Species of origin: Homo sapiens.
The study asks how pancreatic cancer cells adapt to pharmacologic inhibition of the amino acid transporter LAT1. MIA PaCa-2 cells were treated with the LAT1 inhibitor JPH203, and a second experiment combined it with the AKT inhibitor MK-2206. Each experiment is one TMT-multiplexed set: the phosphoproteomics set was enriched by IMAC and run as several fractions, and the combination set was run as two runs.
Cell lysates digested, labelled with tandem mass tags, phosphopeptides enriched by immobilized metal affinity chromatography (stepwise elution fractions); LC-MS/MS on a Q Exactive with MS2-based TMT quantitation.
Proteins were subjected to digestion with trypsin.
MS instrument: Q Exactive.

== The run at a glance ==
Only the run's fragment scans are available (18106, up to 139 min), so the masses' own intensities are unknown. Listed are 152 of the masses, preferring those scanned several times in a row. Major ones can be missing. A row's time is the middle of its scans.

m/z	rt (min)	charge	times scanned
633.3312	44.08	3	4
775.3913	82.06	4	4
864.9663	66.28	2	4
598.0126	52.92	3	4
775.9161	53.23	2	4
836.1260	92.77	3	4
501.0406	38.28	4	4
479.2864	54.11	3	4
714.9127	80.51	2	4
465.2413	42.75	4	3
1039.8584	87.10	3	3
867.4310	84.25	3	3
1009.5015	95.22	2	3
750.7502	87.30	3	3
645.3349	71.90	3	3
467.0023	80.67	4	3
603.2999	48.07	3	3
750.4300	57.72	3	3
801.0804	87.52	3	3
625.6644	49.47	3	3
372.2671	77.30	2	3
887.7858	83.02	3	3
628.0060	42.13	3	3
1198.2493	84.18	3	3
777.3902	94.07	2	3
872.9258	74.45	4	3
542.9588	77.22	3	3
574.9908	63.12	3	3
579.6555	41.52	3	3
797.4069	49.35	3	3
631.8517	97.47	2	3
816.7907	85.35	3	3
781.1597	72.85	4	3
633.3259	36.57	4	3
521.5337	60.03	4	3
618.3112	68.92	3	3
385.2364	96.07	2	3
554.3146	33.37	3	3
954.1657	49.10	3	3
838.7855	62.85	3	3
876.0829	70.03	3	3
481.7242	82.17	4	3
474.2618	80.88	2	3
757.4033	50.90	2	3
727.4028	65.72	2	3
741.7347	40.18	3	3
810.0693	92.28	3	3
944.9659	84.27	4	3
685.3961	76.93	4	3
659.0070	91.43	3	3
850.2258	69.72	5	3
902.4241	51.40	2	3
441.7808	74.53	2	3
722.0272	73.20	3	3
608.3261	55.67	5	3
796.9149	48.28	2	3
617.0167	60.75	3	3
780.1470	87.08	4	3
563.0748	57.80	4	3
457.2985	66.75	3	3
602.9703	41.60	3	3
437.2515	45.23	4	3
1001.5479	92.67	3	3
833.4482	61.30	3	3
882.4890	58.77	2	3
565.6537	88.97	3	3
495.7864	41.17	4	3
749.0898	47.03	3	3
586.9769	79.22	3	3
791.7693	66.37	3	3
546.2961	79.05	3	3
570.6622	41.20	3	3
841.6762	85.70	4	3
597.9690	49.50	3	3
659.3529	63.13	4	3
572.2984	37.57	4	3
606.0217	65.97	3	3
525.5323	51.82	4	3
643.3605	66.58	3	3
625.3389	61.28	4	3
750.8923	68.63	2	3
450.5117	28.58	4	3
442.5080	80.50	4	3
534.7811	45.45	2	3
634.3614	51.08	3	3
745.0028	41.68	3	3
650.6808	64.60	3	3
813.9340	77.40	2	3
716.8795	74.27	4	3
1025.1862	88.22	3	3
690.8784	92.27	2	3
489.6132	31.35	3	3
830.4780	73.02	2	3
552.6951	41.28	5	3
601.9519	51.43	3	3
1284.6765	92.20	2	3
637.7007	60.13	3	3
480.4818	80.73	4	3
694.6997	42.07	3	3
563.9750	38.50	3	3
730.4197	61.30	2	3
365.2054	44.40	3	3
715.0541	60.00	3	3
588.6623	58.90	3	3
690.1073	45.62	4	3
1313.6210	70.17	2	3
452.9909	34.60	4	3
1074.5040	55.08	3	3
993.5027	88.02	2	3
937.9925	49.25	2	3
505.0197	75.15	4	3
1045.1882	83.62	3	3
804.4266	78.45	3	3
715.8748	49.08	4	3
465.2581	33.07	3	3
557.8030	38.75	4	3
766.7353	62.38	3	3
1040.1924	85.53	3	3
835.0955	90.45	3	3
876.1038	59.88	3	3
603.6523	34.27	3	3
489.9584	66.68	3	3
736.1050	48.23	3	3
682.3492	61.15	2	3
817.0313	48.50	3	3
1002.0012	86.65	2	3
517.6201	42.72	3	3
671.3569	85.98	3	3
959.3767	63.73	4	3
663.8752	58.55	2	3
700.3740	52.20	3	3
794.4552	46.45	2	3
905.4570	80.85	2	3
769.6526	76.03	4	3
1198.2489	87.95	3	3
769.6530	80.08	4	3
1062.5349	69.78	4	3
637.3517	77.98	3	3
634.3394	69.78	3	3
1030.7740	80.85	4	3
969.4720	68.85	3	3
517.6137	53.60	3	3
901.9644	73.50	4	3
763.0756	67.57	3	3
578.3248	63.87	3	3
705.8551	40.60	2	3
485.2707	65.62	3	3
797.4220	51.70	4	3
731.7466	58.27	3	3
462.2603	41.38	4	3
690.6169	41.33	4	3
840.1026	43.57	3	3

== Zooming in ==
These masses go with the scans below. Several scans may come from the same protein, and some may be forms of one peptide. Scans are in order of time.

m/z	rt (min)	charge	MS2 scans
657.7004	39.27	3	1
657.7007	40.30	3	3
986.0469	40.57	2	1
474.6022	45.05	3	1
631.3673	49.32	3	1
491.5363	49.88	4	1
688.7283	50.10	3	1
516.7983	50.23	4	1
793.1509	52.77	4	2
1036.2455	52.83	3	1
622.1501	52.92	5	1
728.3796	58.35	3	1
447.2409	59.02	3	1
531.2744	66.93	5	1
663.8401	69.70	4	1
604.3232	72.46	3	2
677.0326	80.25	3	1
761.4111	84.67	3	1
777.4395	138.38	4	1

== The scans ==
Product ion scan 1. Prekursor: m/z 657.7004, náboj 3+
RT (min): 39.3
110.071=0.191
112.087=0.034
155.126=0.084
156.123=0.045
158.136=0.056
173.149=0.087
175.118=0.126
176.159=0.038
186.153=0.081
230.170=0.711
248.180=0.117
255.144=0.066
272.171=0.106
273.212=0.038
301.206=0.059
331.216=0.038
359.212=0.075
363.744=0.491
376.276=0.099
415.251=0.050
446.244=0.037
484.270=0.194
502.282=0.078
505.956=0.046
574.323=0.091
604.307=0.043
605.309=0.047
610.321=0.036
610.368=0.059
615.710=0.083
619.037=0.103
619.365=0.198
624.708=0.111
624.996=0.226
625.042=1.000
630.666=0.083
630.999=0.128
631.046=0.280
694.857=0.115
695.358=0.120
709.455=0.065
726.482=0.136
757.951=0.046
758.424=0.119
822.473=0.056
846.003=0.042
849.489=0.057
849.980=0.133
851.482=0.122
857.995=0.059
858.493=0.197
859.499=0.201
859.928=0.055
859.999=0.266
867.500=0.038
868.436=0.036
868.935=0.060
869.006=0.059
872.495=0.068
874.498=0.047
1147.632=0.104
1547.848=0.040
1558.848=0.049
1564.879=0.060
Potential peptides:
  [TMT6plex]-ESTSSK[TMT6plex]S[Phospho]PPRK[TMT6plex] (confidence 70%)
  [TMT6plex]-EST[Phospho]SSK[TMT6plex]SPPRK[TMT6plex] (confidence 10%)
  other (confidence 20%)
Too few site-determining ions to place the modification firmly.
Peak identities for the leading candidate: 376.276 y1, 726.482 y4, 363.744 y4 2+, 359.212 b1, 446.244 b2, 709.455 y4-NH3, 757.951 y10-H3PO4 2+, 1147.632 b7-H3PO4, 574.323 b7-H3PO4 2+, 331.216 a1, 625.042 prec-H3PO4 3+, 112.087 imm R-NH3, 230.170 whole tag

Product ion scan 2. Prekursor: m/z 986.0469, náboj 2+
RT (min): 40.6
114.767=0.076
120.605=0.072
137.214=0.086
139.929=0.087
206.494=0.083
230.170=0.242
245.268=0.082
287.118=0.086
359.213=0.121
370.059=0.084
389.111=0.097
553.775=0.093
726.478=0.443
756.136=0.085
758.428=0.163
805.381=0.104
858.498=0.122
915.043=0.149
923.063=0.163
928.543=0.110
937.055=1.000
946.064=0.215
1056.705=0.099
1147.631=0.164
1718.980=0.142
Potential peptides:
  [TMT6plex]-ESTSSK[TMT6plex]S[Phospho]PPRK[TMT6plex] (confidence 50%)
  other (confidence 50%)
Peak identities: 726.478 y4, 359.213 b1, 1147.631 b7-H3PO4, 937.055 prec-H3PO4 2+, 230.170 whole tag

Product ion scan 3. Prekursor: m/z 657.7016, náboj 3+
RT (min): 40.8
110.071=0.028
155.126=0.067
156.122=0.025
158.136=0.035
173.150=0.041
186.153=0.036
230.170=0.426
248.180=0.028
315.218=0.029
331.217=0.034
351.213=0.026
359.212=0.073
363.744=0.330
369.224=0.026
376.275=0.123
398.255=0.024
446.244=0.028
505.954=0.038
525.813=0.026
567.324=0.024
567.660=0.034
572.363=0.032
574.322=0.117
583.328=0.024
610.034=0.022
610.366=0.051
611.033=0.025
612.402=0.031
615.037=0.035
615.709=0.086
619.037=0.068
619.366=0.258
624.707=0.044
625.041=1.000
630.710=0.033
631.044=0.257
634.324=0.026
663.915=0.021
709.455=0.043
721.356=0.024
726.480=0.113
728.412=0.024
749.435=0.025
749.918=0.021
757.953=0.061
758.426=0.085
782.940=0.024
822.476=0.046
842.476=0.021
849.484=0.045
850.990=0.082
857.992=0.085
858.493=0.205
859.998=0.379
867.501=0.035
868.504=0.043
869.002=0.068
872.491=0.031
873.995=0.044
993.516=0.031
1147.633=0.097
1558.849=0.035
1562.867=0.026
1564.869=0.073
Potential peptides:
  [TMT6plex]-ESTSSK[TMT6plex]S[Phospho]PPRK[TMT6plex] (confidence 99%)
Peak identities: 376.275 y1, 315.218 y3 2+, 726.480 y4, 363.744 y4 2+, 359.212 b1, 446.244 b2, 634.324 b4, 721.356 b5, 612.402 y3-NH3, 709.455 y4-NH3, 398.255 y5-H3PO4 2+, 663.915 y8-H3PO4 2+, 757.953 y10-H3PO4 2+, 1147.633 b7-H3PO4, 574.322 b7-H3PO4 2+, 331.217 a1, 625.041 prec-H3PO4 3+, 351.213 internal PPR, 230.170 whole tag

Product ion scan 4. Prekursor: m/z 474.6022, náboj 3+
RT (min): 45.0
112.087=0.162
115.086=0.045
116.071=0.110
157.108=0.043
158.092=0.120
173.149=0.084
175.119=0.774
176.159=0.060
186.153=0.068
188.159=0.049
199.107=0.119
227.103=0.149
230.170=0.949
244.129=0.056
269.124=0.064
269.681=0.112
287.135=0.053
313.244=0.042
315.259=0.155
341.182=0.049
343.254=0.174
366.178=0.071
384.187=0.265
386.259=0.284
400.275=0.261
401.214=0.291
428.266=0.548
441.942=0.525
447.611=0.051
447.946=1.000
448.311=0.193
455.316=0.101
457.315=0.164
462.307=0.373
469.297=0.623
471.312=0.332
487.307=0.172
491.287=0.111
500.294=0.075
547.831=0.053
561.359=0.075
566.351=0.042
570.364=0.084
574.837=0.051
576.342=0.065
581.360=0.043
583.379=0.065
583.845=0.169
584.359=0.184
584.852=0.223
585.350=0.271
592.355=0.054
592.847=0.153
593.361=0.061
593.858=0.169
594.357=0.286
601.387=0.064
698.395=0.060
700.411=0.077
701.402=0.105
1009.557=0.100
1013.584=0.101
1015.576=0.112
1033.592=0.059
Potential peptides:
  [TMT6plex]-LGS[Phospho]PK[TMT6plex]PER (confidence 99%)
Peak identities: 175.119 y1, 401.214 y3, 428.266 y5 2+, 343.254 b1, 400.275 b2, 157.108 y1-H2O, 158.092 y1-NH3, 287.135 y2-NH3, 384.187 y3-NH3, 491.287 y7-H3PO4 2+, 469.297 b3-H3PO4, 566.351 b4-H3PO4, 462.307 b5-H3PO4 2+, 315.259 a1, 441.942 prec-H3PO4 3+, 584.359 internal K[TMT6plex]PE, 112.087 imm R-NH3, 230.170 whole tag

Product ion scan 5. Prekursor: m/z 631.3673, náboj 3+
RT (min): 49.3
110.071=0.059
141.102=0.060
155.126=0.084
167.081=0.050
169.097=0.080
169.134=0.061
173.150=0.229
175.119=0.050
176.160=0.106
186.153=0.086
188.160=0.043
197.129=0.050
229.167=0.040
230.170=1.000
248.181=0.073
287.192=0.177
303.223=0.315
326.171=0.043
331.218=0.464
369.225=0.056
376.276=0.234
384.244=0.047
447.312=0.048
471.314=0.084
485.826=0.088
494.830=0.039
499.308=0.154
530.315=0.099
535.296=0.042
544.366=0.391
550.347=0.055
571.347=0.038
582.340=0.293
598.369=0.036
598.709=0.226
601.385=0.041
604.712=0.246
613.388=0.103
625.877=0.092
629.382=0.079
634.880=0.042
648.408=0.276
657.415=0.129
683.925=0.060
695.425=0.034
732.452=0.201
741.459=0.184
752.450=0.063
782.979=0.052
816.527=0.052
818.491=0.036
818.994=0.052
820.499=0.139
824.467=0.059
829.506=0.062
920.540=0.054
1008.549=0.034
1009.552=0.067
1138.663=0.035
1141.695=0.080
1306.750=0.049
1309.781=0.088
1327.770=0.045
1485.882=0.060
Potential peptides:
  [TMT6plex]-TPAPVEK[TMT6plex]S[Phospho]PAK[TMT6plex] (confidence 99%)
Peak identities: 376.276 y1, 447.312 y2, 544.366 y3, 331.218 b1, 499.308 b3, 695.425 b5, 824.467 b6, 613.388 y4-H3PO4, 485.826 y5-H3PO4 2+, 550.347 y6-H3PO4 2+, 648.408 y8-H3PO4 2+, 683.925 y9-H3PO4 2+, 732.452 y10-H3PO4 2+, 625.877 b8-H3PO4 2+, 303.223 a1, 471.314 a3, 598.709 prec-H3PO4 3+, 326.171 internal PVE, 230.170 whole tag

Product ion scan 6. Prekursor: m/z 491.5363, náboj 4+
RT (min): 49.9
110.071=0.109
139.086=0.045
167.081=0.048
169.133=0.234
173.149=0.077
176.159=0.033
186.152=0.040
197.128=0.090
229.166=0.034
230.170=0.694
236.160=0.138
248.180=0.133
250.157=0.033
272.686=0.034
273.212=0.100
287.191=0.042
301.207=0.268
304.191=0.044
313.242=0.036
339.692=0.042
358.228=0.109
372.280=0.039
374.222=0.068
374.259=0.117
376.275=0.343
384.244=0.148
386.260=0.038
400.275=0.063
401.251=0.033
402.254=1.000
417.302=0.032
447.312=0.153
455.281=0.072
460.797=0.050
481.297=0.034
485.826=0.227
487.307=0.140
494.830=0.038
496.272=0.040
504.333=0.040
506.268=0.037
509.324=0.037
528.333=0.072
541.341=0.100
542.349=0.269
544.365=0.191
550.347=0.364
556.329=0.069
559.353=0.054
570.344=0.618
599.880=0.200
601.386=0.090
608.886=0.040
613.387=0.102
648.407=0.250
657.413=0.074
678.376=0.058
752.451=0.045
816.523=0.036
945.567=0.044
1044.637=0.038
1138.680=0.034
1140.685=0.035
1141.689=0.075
Relative to scan 5, the neutral mass is about 71.04 Da heavier. The peaks in common include that scan's y1, y2 and y3. Moved by the same mass: scan 5's b1 to 402.254 (b2 here), b3 to 570.344 (b4 here).
Potential peptides:
  [TMT6plex]-ATPAPVEK[TMT6plex]S[Phospho]PAK[TMT6plex] (confidence 99%)
Peak identities: 376.275 y1, 447.312 y2, 544.365 y3, 272.686 y3 2+, 301.207 b1, 402.254 b2, 570.344 b4, 613.387 y4-H3PO4, 485.826 y5-H3PO4 2+, 550.347 y6-H3PO4 2+, 599.880 y7-H3PO4 2+, 648.407 y8-H3PO4 2+, 384.244 b2-H2O, 481.297 b3-H2O, 273.212 a1, 374.259 a2, 542.349 a4, 169.133 internal PV-CO, 197.128 internal PV, 487.307 internal EK[TMT6plex], 230.170 whole tag

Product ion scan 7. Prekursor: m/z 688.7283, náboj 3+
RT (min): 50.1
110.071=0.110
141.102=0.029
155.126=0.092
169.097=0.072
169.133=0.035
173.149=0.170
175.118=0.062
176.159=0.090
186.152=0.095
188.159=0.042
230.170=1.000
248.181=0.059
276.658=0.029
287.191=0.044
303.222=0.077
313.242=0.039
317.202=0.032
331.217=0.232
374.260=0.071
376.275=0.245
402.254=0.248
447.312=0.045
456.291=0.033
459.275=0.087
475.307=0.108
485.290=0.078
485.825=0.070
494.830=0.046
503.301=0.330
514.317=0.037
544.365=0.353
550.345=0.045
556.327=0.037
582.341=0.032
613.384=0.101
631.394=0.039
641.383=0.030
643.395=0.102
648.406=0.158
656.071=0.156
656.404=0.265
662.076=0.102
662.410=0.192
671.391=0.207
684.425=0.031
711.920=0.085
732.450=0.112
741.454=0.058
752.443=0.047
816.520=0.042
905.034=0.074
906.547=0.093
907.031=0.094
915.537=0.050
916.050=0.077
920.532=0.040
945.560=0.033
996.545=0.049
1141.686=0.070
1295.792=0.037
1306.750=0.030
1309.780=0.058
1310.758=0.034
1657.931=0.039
Against scan 6, the neutral mass is about 101.05 Da heavier. Recurring here: that scan's y1, y2 and y3. Moved by the same mass: that scan's b1 to 402.254 (b2 here), b2 to 503.301 (b3 here), b4 to 671.391 (b5 here).
Potential peptides:
  [TMT6plex]-TATPAPVEK[TMT6plex]S[Phospho]PAK[TMT6plex] (confidence 99%)
Peak identities: 376.275 y1, 447.312 y2, 544.365 y3, 331.217 b1, 402.254 b2, 503.301 b3, 671.391 b5, 996.545 b8, 613.384 y4-H3PO4, 485.825 y5-H3PO4 2+, 550.345 y6-H3PO4 2+, 648.406 y8-H3PO4 2+, 732.450 y10-H3PO4 2+, 485.290 b3-H2O, 582.341 b4-H2O, 711.920 b10-H3PO4 2+, 303.222 a1, 374.260 a2, 475.307 a3, 643.395 a5, 656.071 prec-H3PO4 3+, 141.102 internal PA-CO, 169.097 internal PA, 230.170 whole tag, 656.404 prec-H3PO4 3+ 13C

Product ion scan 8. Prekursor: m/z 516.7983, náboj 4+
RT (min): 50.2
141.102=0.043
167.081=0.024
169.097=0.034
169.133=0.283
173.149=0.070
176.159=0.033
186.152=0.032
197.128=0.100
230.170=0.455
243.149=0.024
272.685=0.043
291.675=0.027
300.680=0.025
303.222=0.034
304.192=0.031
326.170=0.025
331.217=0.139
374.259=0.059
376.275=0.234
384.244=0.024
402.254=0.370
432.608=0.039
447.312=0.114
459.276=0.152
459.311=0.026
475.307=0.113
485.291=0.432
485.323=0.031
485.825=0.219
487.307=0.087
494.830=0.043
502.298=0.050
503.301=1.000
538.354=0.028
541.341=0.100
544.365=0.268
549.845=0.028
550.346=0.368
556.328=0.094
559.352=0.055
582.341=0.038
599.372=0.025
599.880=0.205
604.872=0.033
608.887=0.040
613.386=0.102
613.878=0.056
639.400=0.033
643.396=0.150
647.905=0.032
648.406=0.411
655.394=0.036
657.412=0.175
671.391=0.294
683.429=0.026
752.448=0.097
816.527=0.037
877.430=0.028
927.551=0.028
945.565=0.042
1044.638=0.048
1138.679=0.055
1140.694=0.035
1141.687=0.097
Same neutral mass as scan 7, at another charge and at about the same time. The peaks in common include scan 7's b1, b2, b3, b5, y1, y2 and y3.
Potential peptides:
  [TMT6plex]-TATPAPVEK[TMT6plex]S[Phospho]PAK[TMT6plex] (confidence 99%)
Peak identities: 376.275 y1, 447.312 y2, 544.365 y3, 272.685 y3 2+, 331.217 b1, 402.254 b2, 503.301 b3, 671.391 b5, 613.386 y4-H3PO4, 485.825 y5-H3PO4 2+, 550.346 y6-H3PO4 2+, 599.880 y7-H3PO4 2+, 648.406 y8-H3PO4 2+, 384.244 b2-H2O, 485.291 b3-H2O, 582.341 b4-H2O, 303.222 a1, 374.259 a2, 475.307 a3, 643.396 a5, 141.102 internal PA-CO, 169.097 internal PA, 169.133 internal PV-CO, 197.128 internal PV, 326.170 internal PVE, 459.311 internal EK[TMT6plex]-CO, 487.307 internal EK[TMT6plex], 683.429 internal PVEK[TMT6plex], 230.170 whole tag

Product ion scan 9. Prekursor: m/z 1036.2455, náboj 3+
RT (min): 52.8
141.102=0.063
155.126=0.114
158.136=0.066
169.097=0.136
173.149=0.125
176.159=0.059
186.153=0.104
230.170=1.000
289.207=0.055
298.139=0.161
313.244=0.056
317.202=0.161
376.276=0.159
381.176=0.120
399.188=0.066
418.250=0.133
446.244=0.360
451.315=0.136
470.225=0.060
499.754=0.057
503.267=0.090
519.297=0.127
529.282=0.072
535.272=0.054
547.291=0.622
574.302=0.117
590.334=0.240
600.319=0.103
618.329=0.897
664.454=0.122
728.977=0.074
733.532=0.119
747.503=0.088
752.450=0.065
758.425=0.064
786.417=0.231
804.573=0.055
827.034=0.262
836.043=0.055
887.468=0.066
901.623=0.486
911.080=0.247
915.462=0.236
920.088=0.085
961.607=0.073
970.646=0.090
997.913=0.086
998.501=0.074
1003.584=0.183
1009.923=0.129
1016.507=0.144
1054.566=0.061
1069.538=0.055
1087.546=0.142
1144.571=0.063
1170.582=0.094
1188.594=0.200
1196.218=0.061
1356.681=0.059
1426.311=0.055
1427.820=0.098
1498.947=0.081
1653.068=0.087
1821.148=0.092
Potential peptides:
  [TMT6plex]-SETAPAETATPAPVEK[TMT6plex]S[Phospho]PAK[TMT6plex]K[TMT6plex] (confidence 99%)
Peak identities: 376.276 y1, 733.532 y2, 804.573 y3, 901.623 y4, 451.315 y4 2+, 317.202 b1, 446.244 b2, 547.291 b3, 618.329 b4, 786.417 b6, 915.462 b7, 1016.507 b8, 1087.546 b9, 1188.594 b10, 1356.681 b12, 970.646 y5-H3PO4, 664.454 y6-H3PO4 2+, 728.977 y7-H3PO4 2+, 1653.068 y9-H3PO4, 827.034 y9-H3PO4 2+, 1821.148 y11-H3PO4, 911.080 y11-H3PO4 2+, 961.607 y12-H3PO4 2+, 1196.218 y17-H3PO4 2+, 529.282 b3-H2O, 600.319 b4-H2O, 998.501 b8-H2O, 1069.538 b9-H2O, 1170.582 b10-H2O, 1054.566 b17-H3PO4 2+, 289.207 a1, 418.250 a2, 519.297 a3, 590.334 a4, 758.425 a6, 887.468 a7, 1003.584 prec-H3PO4 3+, 141.102 internal AP-CO, 169.097 internal AP, 298.139 internal PAE, 399.188 internal ETAP, 470.225 internal PAETA, 230.170 whole tag

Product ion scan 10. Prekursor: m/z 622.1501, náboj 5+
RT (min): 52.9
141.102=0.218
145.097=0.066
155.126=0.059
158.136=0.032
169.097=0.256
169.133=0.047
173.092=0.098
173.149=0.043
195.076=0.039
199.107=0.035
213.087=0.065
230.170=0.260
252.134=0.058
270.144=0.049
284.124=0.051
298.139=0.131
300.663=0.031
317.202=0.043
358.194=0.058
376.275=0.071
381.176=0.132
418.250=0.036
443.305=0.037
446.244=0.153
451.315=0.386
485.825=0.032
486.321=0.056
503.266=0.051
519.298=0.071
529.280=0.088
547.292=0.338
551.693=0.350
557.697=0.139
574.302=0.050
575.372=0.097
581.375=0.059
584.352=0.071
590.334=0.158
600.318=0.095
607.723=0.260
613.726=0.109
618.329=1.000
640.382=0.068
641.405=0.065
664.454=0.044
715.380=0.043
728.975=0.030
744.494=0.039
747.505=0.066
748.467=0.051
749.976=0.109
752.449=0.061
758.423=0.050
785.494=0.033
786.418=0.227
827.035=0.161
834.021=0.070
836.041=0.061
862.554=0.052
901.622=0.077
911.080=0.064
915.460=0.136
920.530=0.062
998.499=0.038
The same neutral mass as scan 9, in a different charge state and at about the same time. The peaks in common include that scan's b2, b3, b4, b6, b7, y1, y4 and y4 2+.
Potential peptides:
  [TMT6plex]-SETAPAETATPAPVEK[TMT6plex]S[Phospho]PAK[TMT6plex]K[TMT6plex] (confidence 99%)
Peak identities: 376.275 y1, 901.622 y4, 451.315 y4 2+, 584.352 y9 3+, 640.382 y11 3+, 317.202 b1, 446.244 b2, 547.292 b3, 618.329 b4, 715.380 b5, 786.418 b6, 915.460 b7, 485.825 y5-H3PO4 2+, 664.454 y6-H3PO4 2+, 728.975 y7-H3PO4 2+, 827.035 y9-H3PO4 2+, 862.554 y10-H3PO4 2+, 911.080 y11-H3PO4 2+, 529.280 b3-H2O, 600.318 b4-H2O, 998.499 b8-H2O, 418.250 a2, 519.298 a3, 590.334 a4, 758.423 a6, 141.102 internal AP-CO, 145.097 internal TA-CO, 169.097 internal AP, 173.092 internal TA, 199.107 internal TP, 252.134 internal TAP-H2O, 270.144 internal TAP, 298.139 internal PAE, 230.170 whole tag

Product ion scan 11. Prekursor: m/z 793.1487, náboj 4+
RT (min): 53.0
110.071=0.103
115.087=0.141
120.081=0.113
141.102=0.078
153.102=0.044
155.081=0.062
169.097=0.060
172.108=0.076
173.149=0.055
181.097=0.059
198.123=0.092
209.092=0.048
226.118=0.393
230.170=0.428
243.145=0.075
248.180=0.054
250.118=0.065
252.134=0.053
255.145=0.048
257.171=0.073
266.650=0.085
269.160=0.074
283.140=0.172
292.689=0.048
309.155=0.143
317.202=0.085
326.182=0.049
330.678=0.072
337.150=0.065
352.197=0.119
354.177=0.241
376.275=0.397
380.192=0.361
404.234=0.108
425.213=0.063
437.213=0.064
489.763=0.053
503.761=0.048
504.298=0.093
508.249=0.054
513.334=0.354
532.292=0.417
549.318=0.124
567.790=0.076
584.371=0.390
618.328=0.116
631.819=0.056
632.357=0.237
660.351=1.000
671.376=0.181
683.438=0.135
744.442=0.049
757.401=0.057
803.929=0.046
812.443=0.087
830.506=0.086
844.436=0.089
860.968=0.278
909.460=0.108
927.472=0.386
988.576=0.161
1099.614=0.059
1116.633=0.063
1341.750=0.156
Potential peptides:
  [TMT6plex]-SSQQPST[Phospho]PQQAPPGQPQQGTFVAHK[TMT6plex] (confidence 95%)
Peak identities: 376.275 y1, 513.334 y2, 257.171 y2 2+, 584.371 y3, 292.689 y3 2+, 683.438 y4, 830.506 y5, 988.576 y7, 1116.633 y8, 1341.750 y10, 671.376 y10 2+, 812.443 y13 2+, 860.968 y14 2+, 317.202 b1, 404.234 b2, 532.292 b3, 660.351 b4, 757.401 b5, 844.436 b6, 1099.614 y8-NH3, 803.929 y13-NH3 2+, 927.472 b7-H3PO4, 504.298 a3, 632.357 a4, 141.102 internal AP-CO, 155.081 internal PG, 169.097 internal AP, 198.123 internal QP-CO, 226.118 internal QP, 252.134 internal PPG, 283.140 internal PGQ, 354.177 internal QQP, 380.192 internal PPGQ, 425.213 internal PQQA, 508.249 internal PGQPQ, 110.071 imm H, 120.081 imm F, 230.170 whole tag

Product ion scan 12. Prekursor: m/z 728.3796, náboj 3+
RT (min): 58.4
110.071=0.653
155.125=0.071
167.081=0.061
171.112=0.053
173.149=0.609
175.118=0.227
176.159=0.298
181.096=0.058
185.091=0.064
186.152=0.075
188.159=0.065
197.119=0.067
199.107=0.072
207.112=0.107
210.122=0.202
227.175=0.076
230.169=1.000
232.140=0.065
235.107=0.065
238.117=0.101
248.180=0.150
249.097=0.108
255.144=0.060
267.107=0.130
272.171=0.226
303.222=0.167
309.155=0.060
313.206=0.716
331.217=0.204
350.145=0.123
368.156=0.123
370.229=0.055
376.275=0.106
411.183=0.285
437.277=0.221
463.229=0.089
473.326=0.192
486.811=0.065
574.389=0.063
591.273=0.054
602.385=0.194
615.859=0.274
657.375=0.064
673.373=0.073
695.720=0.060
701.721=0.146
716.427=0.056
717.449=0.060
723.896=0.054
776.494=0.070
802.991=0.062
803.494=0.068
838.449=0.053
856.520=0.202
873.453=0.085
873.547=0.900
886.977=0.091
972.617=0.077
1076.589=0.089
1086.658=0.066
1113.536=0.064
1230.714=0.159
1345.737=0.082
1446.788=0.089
Potential peptides:
  [TMT6plex]-TPTQT[Phospho]N[Deamidated]GSNVPFK[TMT6plex]PR (confidence 90%)
Peak identities: 175.118 y1, 272.171 y2, 776.494 y4, 873.547 y5, 437.277 y5 2+, 972.617 y6, 486.811 y6 2+, 1086.658 y7, 1230.714 y9, 615.859 y9 2+, 1345.737 y10, 673.373 y10 2+, 331.217 b1, 657.375 b4, 255.144 y2-NH3, 856.520 y5-NH3, 1113.536 b9-H3PO4, 303.222 a1, 695.720 prec-H3PO4 3+, 602.385 internal PFK[TMT6plex], 230.169 whole tag

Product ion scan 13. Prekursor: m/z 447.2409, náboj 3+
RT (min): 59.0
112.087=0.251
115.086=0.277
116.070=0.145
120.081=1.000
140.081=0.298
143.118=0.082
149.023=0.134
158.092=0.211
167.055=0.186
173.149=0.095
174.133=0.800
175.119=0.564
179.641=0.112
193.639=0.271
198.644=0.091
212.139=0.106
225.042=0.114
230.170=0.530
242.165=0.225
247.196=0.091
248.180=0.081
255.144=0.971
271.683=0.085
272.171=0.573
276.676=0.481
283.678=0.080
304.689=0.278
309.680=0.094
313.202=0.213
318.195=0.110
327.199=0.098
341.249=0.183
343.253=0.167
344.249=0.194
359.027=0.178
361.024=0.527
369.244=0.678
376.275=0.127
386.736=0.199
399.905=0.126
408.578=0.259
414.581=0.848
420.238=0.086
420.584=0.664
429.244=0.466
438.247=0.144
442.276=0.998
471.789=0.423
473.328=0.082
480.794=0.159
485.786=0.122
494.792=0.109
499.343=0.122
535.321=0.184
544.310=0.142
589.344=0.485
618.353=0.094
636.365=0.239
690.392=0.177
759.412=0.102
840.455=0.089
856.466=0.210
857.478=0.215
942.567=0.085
Potential peptides:
  [TMT6plex]-RPS[Phospho]TFGIPR (confidence 99%)
Peak identities: 175.119 y1, 272.171 y2, 442.276 y4, 589.344 y5, 690.392 y6, 193.639 b1 2+, 242.165 b2 2+, 158.092 y1-NH3, 255.144 y2-NH3, 759.412 y7-H3PO4, 856.466 y8-H3PO4, 276.676 b3-H3PO4 2+, 327.199 b4-H3PO4 2+, 857.478 b6-H3PO4, 429.244 b6-H3PO4 2+, 485.786 b7-H3PO4 2+, 414.581 prec-H3PO4 3+, 112.087 imm R-NH3, 120.081 imm F, 230.170 whole tag

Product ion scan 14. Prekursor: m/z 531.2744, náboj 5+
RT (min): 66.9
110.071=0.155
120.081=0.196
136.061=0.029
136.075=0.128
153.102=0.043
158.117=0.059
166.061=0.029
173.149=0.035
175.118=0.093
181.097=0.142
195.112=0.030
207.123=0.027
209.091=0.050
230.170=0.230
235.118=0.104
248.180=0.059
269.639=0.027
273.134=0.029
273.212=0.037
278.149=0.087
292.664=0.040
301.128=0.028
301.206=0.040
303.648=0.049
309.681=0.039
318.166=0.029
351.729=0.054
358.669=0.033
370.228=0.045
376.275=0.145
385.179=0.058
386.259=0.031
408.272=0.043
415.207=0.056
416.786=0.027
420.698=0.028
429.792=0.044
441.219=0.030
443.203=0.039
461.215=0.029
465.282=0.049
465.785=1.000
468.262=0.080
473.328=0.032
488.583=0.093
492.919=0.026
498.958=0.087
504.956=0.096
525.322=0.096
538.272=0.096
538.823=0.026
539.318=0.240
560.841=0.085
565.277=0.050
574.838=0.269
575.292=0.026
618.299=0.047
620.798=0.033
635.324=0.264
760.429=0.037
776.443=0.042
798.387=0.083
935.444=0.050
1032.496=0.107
Potential peptides:
  [TMT6plex]-DK[TMT6plex]LDFAPPT[Phospho]PPHYPPHER (confidence 99%)
Peak identities: 175.118 y1, 441.219 y3, 538.272 y4, 269.639 y4 2+, 635.324 y5, 318.166 y5 2+, 798.387 y6, 935.444 y7, 1032.496 y8, 565.277 y9 2+, 351.729 b2 2+, 408.272 b3 2+, 465.785 b4 2+, 539.318 b5 2+, 574.838 b6 2+, 618.299 y5-NH3, 195.112 internal PP, 207.123 internal PH-CO, 235.118 internal PH, 273.134 internal HY-CO, 301.128 internal HY, 461.215 internal PPHE, 110.071 imm H, 120.081 imm F, 136.075 imm Y, 230.170 whole tag

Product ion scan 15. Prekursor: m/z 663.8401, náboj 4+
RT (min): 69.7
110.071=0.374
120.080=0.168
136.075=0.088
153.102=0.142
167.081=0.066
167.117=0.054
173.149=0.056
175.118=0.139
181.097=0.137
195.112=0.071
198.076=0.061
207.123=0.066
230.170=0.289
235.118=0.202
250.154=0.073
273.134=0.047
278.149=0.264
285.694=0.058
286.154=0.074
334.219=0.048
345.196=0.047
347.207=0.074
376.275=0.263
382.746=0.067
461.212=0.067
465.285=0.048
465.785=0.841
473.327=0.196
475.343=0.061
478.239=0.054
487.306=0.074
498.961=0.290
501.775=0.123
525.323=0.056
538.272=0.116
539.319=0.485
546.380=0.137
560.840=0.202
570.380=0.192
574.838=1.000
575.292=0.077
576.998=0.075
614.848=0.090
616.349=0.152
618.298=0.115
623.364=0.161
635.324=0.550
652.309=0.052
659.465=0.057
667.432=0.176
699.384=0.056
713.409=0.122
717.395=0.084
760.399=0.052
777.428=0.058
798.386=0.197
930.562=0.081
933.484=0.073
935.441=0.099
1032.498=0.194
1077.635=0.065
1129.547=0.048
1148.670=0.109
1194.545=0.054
The same neutral mass as scan 14, in a different charge state, but 3 min later. The peaks in common include scan 14's b5 2+, b6 2+, y1, y4, y5, y6, y7 and y8.
Potential peptides:
  [TMT6plex]-DK[TMT6plex]LDFAPPT[Phospho]PPHYPPHER (confidence 99%)
Peak identities: 175.118 y1, 538.272 y4, 635.324 y5, 798.386 y6, 935.441 y7, 1032.498 y8, 1129.547 y9, 345.196 b1, 930.562 b4, 465.785 b4 2+, 1077.635 b5, 539.319 b5 2+, 1148.670 b6, 574.838 b6 2+, 623.364 b7 2+, 618.298 y5-NH3, 614.848 b7-NH3 2+, 713.409 b9-H3PO4 2+, 167.117 internal PP-CO, 195.112 internal PP, 207.123 internal PH-CO, 235.118 internal PH, 461.212 internal PPHE, 110.071 imm H, 120.080 imm F, 136.075 imm Y, 230.170 whole tag

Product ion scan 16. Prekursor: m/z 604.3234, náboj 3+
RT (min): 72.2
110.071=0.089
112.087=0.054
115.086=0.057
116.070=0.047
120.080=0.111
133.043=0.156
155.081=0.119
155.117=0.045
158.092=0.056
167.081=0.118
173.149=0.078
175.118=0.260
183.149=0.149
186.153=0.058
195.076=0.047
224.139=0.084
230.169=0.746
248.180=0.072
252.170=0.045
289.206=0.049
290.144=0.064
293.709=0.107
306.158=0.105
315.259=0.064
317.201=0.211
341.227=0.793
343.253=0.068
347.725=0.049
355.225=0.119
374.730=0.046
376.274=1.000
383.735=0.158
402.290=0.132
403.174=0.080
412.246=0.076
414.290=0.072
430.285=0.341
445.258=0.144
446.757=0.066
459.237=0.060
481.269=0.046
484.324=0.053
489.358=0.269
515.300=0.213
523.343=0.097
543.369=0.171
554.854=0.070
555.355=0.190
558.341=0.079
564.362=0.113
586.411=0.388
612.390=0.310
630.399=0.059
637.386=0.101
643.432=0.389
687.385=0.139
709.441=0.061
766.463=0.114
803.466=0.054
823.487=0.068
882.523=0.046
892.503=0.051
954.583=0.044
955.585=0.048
Potential peptides:
  [TMT6plex]-SILS[Phospho]PGGSC[Carbamidomethyl]GPIK[TMT6plex] (confidence 99%)
Peak identities: 376.274 y1, 489.358 y2, 586.411 y3, 293.709 y3 2+, 643.432 y4, 803.466 y5, 317.201 b1, 430.285 b2, 543.369 b3, 612.390 b4-H3PO4, 709.441 b5-H3PO4, 766.463 b6-H3PO4, 823.487 b7-H3PO4, 289.206 a1, 402.290 a2, 133.043 imm C(cam), 230.169 whole tag

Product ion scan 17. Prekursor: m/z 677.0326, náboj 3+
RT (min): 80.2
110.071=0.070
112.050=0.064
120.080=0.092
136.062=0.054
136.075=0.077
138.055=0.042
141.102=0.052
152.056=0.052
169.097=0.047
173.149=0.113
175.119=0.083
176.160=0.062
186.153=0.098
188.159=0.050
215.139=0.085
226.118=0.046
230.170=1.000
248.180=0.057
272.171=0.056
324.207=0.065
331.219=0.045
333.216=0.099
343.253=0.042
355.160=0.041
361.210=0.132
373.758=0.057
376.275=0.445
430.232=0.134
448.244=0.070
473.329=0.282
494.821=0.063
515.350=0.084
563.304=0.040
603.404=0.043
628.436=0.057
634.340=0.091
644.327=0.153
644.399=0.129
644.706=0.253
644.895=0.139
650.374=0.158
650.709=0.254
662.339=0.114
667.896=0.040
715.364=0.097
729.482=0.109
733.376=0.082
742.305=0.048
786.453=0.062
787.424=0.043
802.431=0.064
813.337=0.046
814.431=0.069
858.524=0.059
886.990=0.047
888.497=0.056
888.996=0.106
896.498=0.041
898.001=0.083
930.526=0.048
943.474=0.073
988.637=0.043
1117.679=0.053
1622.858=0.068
Potential peptides:
  [TMT6plex]-MS[Phospho]VDAVEIETLRK[TMT6plex] (confidence 99%)
Peak identities: 376.275 y1, 373.758 y4 2+, 988.637 y6, 494.821 y6 2+, 1117.679 y7, 644.399 y9 2+, 361.210 b1, 742.305 b4, 813.337 b5, 515.350 y2-NH3, 628.436 y3-NH3, 729.482 y4-NH3, 858.524 y5-NH3, 430.232 b2-H3PO4, 644.327 b4-H3PO4, 715.364 b5-H3PO4, 814.431 b6-H3PO4, 943.474 b7-H3PO4, 333.216 a1, 230.170 whole tag, 644.895 y9 2+ 13C

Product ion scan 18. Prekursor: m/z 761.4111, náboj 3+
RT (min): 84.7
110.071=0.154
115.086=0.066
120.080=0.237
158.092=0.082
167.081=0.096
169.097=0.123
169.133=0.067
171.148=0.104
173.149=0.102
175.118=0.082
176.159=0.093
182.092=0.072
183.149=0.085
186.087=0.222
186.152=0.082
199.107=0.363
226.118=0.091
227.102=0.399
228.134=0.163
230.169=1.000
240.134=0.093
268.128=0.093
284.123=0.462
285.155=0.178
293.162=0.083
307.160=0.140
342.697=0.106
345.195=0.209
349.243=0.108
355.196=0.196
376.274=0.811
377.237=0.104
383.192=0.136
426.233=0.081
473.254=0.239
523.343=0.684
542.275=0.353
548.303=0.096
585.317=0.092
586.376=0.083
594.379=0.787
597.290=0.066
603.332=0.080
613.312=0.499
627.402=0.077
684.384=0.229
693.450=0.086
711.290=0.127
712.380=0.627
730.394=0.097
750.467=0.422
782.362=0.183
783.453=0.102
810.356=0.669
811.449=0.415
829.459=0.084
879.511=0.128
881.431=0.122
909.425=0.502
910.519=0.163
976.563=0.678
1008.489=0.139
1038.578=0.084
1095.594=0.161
Potential peptides:
  [TMT6plex]-DQS[Phospho]AVVVQGLPEGVAFK[TMT6plex] (confidence 99%)
Peak identities: 376.274 y1, 523.343 y2, 594.379 y3, 693.450 y4, 750.467 y5, 879.511 y6, 976.563 y7, 345.195 b1, 473.254 b2, 711.290 b4, 810.356 b5, 909.425 b6, 1008.489 b7, 542.275 b3-H3PO4, 613.312 b4-H3PO4, 712.380 b5-H3PO4, 811.449 b6-H3PO4, 910.519 b7-H3PO4, 1038.578 b8-H3PO4, 1095.594 b9-H3PO4, 782.362 a5, 881.431 a6, 158.092 internal QG-CO, 186.087 internal QG, 199.107 internal PE-CO, 227.102 internal PE, 228.134 internal VQ, 284.123 internal PEG, 285.155 internal VQG, 383.192 internal PEGV, 120.080 imm F, 230.169 whole tag

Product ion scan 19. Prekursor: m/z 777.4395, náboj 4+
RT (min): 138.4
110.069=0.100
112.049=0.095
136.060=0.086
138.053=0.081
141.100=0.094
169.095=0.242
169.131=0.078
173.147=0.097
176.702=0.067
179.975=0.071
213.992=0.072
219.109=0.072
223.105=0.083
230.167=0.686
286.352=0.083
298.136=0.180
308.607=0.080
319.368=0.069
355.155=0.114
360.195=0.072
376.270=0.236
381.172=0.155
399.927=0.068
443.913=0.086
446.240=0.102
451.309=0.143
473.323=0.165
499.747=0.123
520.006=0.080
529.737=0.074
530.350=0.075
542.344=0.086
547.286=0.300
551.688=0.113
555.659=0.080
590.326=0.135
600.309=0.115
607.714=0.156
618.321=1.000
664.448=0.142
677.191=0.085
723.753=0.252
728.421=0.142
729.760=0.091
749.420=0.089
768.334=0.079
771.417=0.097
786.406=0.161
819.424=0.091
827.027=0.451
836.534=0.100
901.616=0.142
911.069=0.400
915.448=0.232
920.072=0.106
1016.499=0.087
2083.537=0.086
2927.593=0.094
The same neutral mass as scan 9, at another charge, but 86 min later. Shared peaks include scan 9's b3, b4, b6, b7, b8, y1, y4 and y4 2+.
Potential peptides:
  [TMT6plex]-SETAPAETATPAPVEK[TMT6plex]S[Phospho]PAK[TMT6plex]K[TMT6plex] (confidence 99%)
Peak identities: 376.270 y1, 901.616 y4, 451.309 y4 2+, 446.240 b2, 547.286 b3, 618.321 b4, 786.406 b6, 915.448 b7, 1016.499 b8, 664.448 y6-H3PO4 2+, 827.027 y9-H3PO4 2+, 911.069 y11-H3PO4 2+, 600.309 b4-H2O, 590.326 a4, 141.100 internal AP-CO, 169.095 internal AP, 298.136 internal PAE, 230.167 whole tag

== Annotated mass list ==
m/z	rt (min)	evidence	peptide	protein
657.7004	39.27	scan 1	[TMT6plex]-ESTSSK[TMT6plex]S[Phospho]PPRK[TMT6plex] (uncertain)	GTF2I, if the peptide is right
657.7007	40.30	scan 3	[TMT6plex]-ESTSSK[TMT6plex]S[Phospho]PPRK[TMT6plex]	GTF2I
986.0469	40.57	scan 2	[TMT6plex]-ESTSSK[TMT6plex]S[Phospho]PPRK[TMT6plex] (only a guess)	GTF2I, if the peptide is right
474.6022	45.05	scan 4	[TMT6plex]-LGS[Phospho]PK[TMT6plex]PER	ZC3H18
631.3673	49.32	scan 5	[TMT6plex]-TPAPVEK[TMT6plex]S[Phospho]PAK[TMT6plex]	H1-5
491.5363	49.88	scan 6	[TMT6plex]-ATPAPVEK[TMT6plex]S[Phospho]PAK[TMT6plex]	H1-5
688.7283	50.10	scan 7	[TMT6plex]-TATPAPVEK[TMT6plex]S[Phospho]PAK[TMT6plex]	H1-5
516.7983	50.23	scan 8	[TMT6plex]-TATPAPVEK[TMT6plex]S[Phospho]PAK[TMT6plex]	H1-5
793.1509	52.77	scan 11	[TMT6plex]-SSQQPST[Phospho]PQQAPPGQPQQGTFVAHK[TMT6plex]	ZC3H18
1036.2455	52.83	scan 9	[TMT6plex]-SETAPAETATPAPVEK[TMT6plex]S[Phospho]PAK[TMT6plex]K[TMT6plex]	H1-5
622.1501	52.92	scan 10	[TMT6plex]-SETAPAETATPAPVEK[TMT6plex]S[Phospho]PAK[TMT6plex]K[TMT6plex]	H1-5
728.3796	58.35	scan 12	[TMT6plex]-TPTQT[Phospho]N[Deamidated]GSNVPFK[TMT6plex]PR	GTF2I
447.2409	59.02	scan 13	[TMT6plex]-RPS[Phospho]TFGIPR	GTF2I
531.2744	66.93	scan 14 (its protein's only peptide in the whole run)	[TMT6plex]-DK[TMT6plex]LDFAPPT[Phospho]PPHYPPHER	DNAAF5 (rests on one peptide)
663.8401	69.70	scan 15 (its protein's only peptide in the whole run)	[TMT6plex]-DK[TMT6plex]LDFAPPT[Phospho]PPHYPPHER	DNAAF5 (rests on one peptide)
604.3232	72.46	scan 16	[TMT6plex]-SILS[Phospho]PGGSC[Carbamidomethyl]GPIK[TMT6plex]	GTF2I
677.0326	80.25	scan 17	[TMT6plex]-MS[Phospho]VDAVEIETLRK[TMT6plex]	GTF2I
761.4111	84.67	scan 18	[TMT6plex]-DQS[Phospho]AVVVQGLPEGVAFK[TMT6plex]	GTF2I
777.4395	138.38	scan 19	[TMT6plex]-SETAPAETATPAPVEK[TMT6plex]S[Phospho]PAK[TMT6plex]K[TMT6plex]	H1-5

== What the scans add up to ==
- Scans 3, 12, 13, 16, 17 and 18: 6 peptides of General transcription factor II-I (GTF2I, P78347). These scans cover residues 102-114, 144-160, 207-219, 703-717, 782-790 and 817-827 of its 998 residues. Scans 1 and 2 may belong here too.
- Scans 4 and 11: 2 peptides of Zinc finger CCCH domain-containing protein 18 (ZC3H18, Q86VM9). These scans cover residues 790-814 and 866-873 of its 953 residues.
- Scans 5, 6, 7, 8, 9, 10 and 19: 4 peptides of Histone H1.5 (H1-5, P16401). These scans cover residues 2-22 of its 226 residues.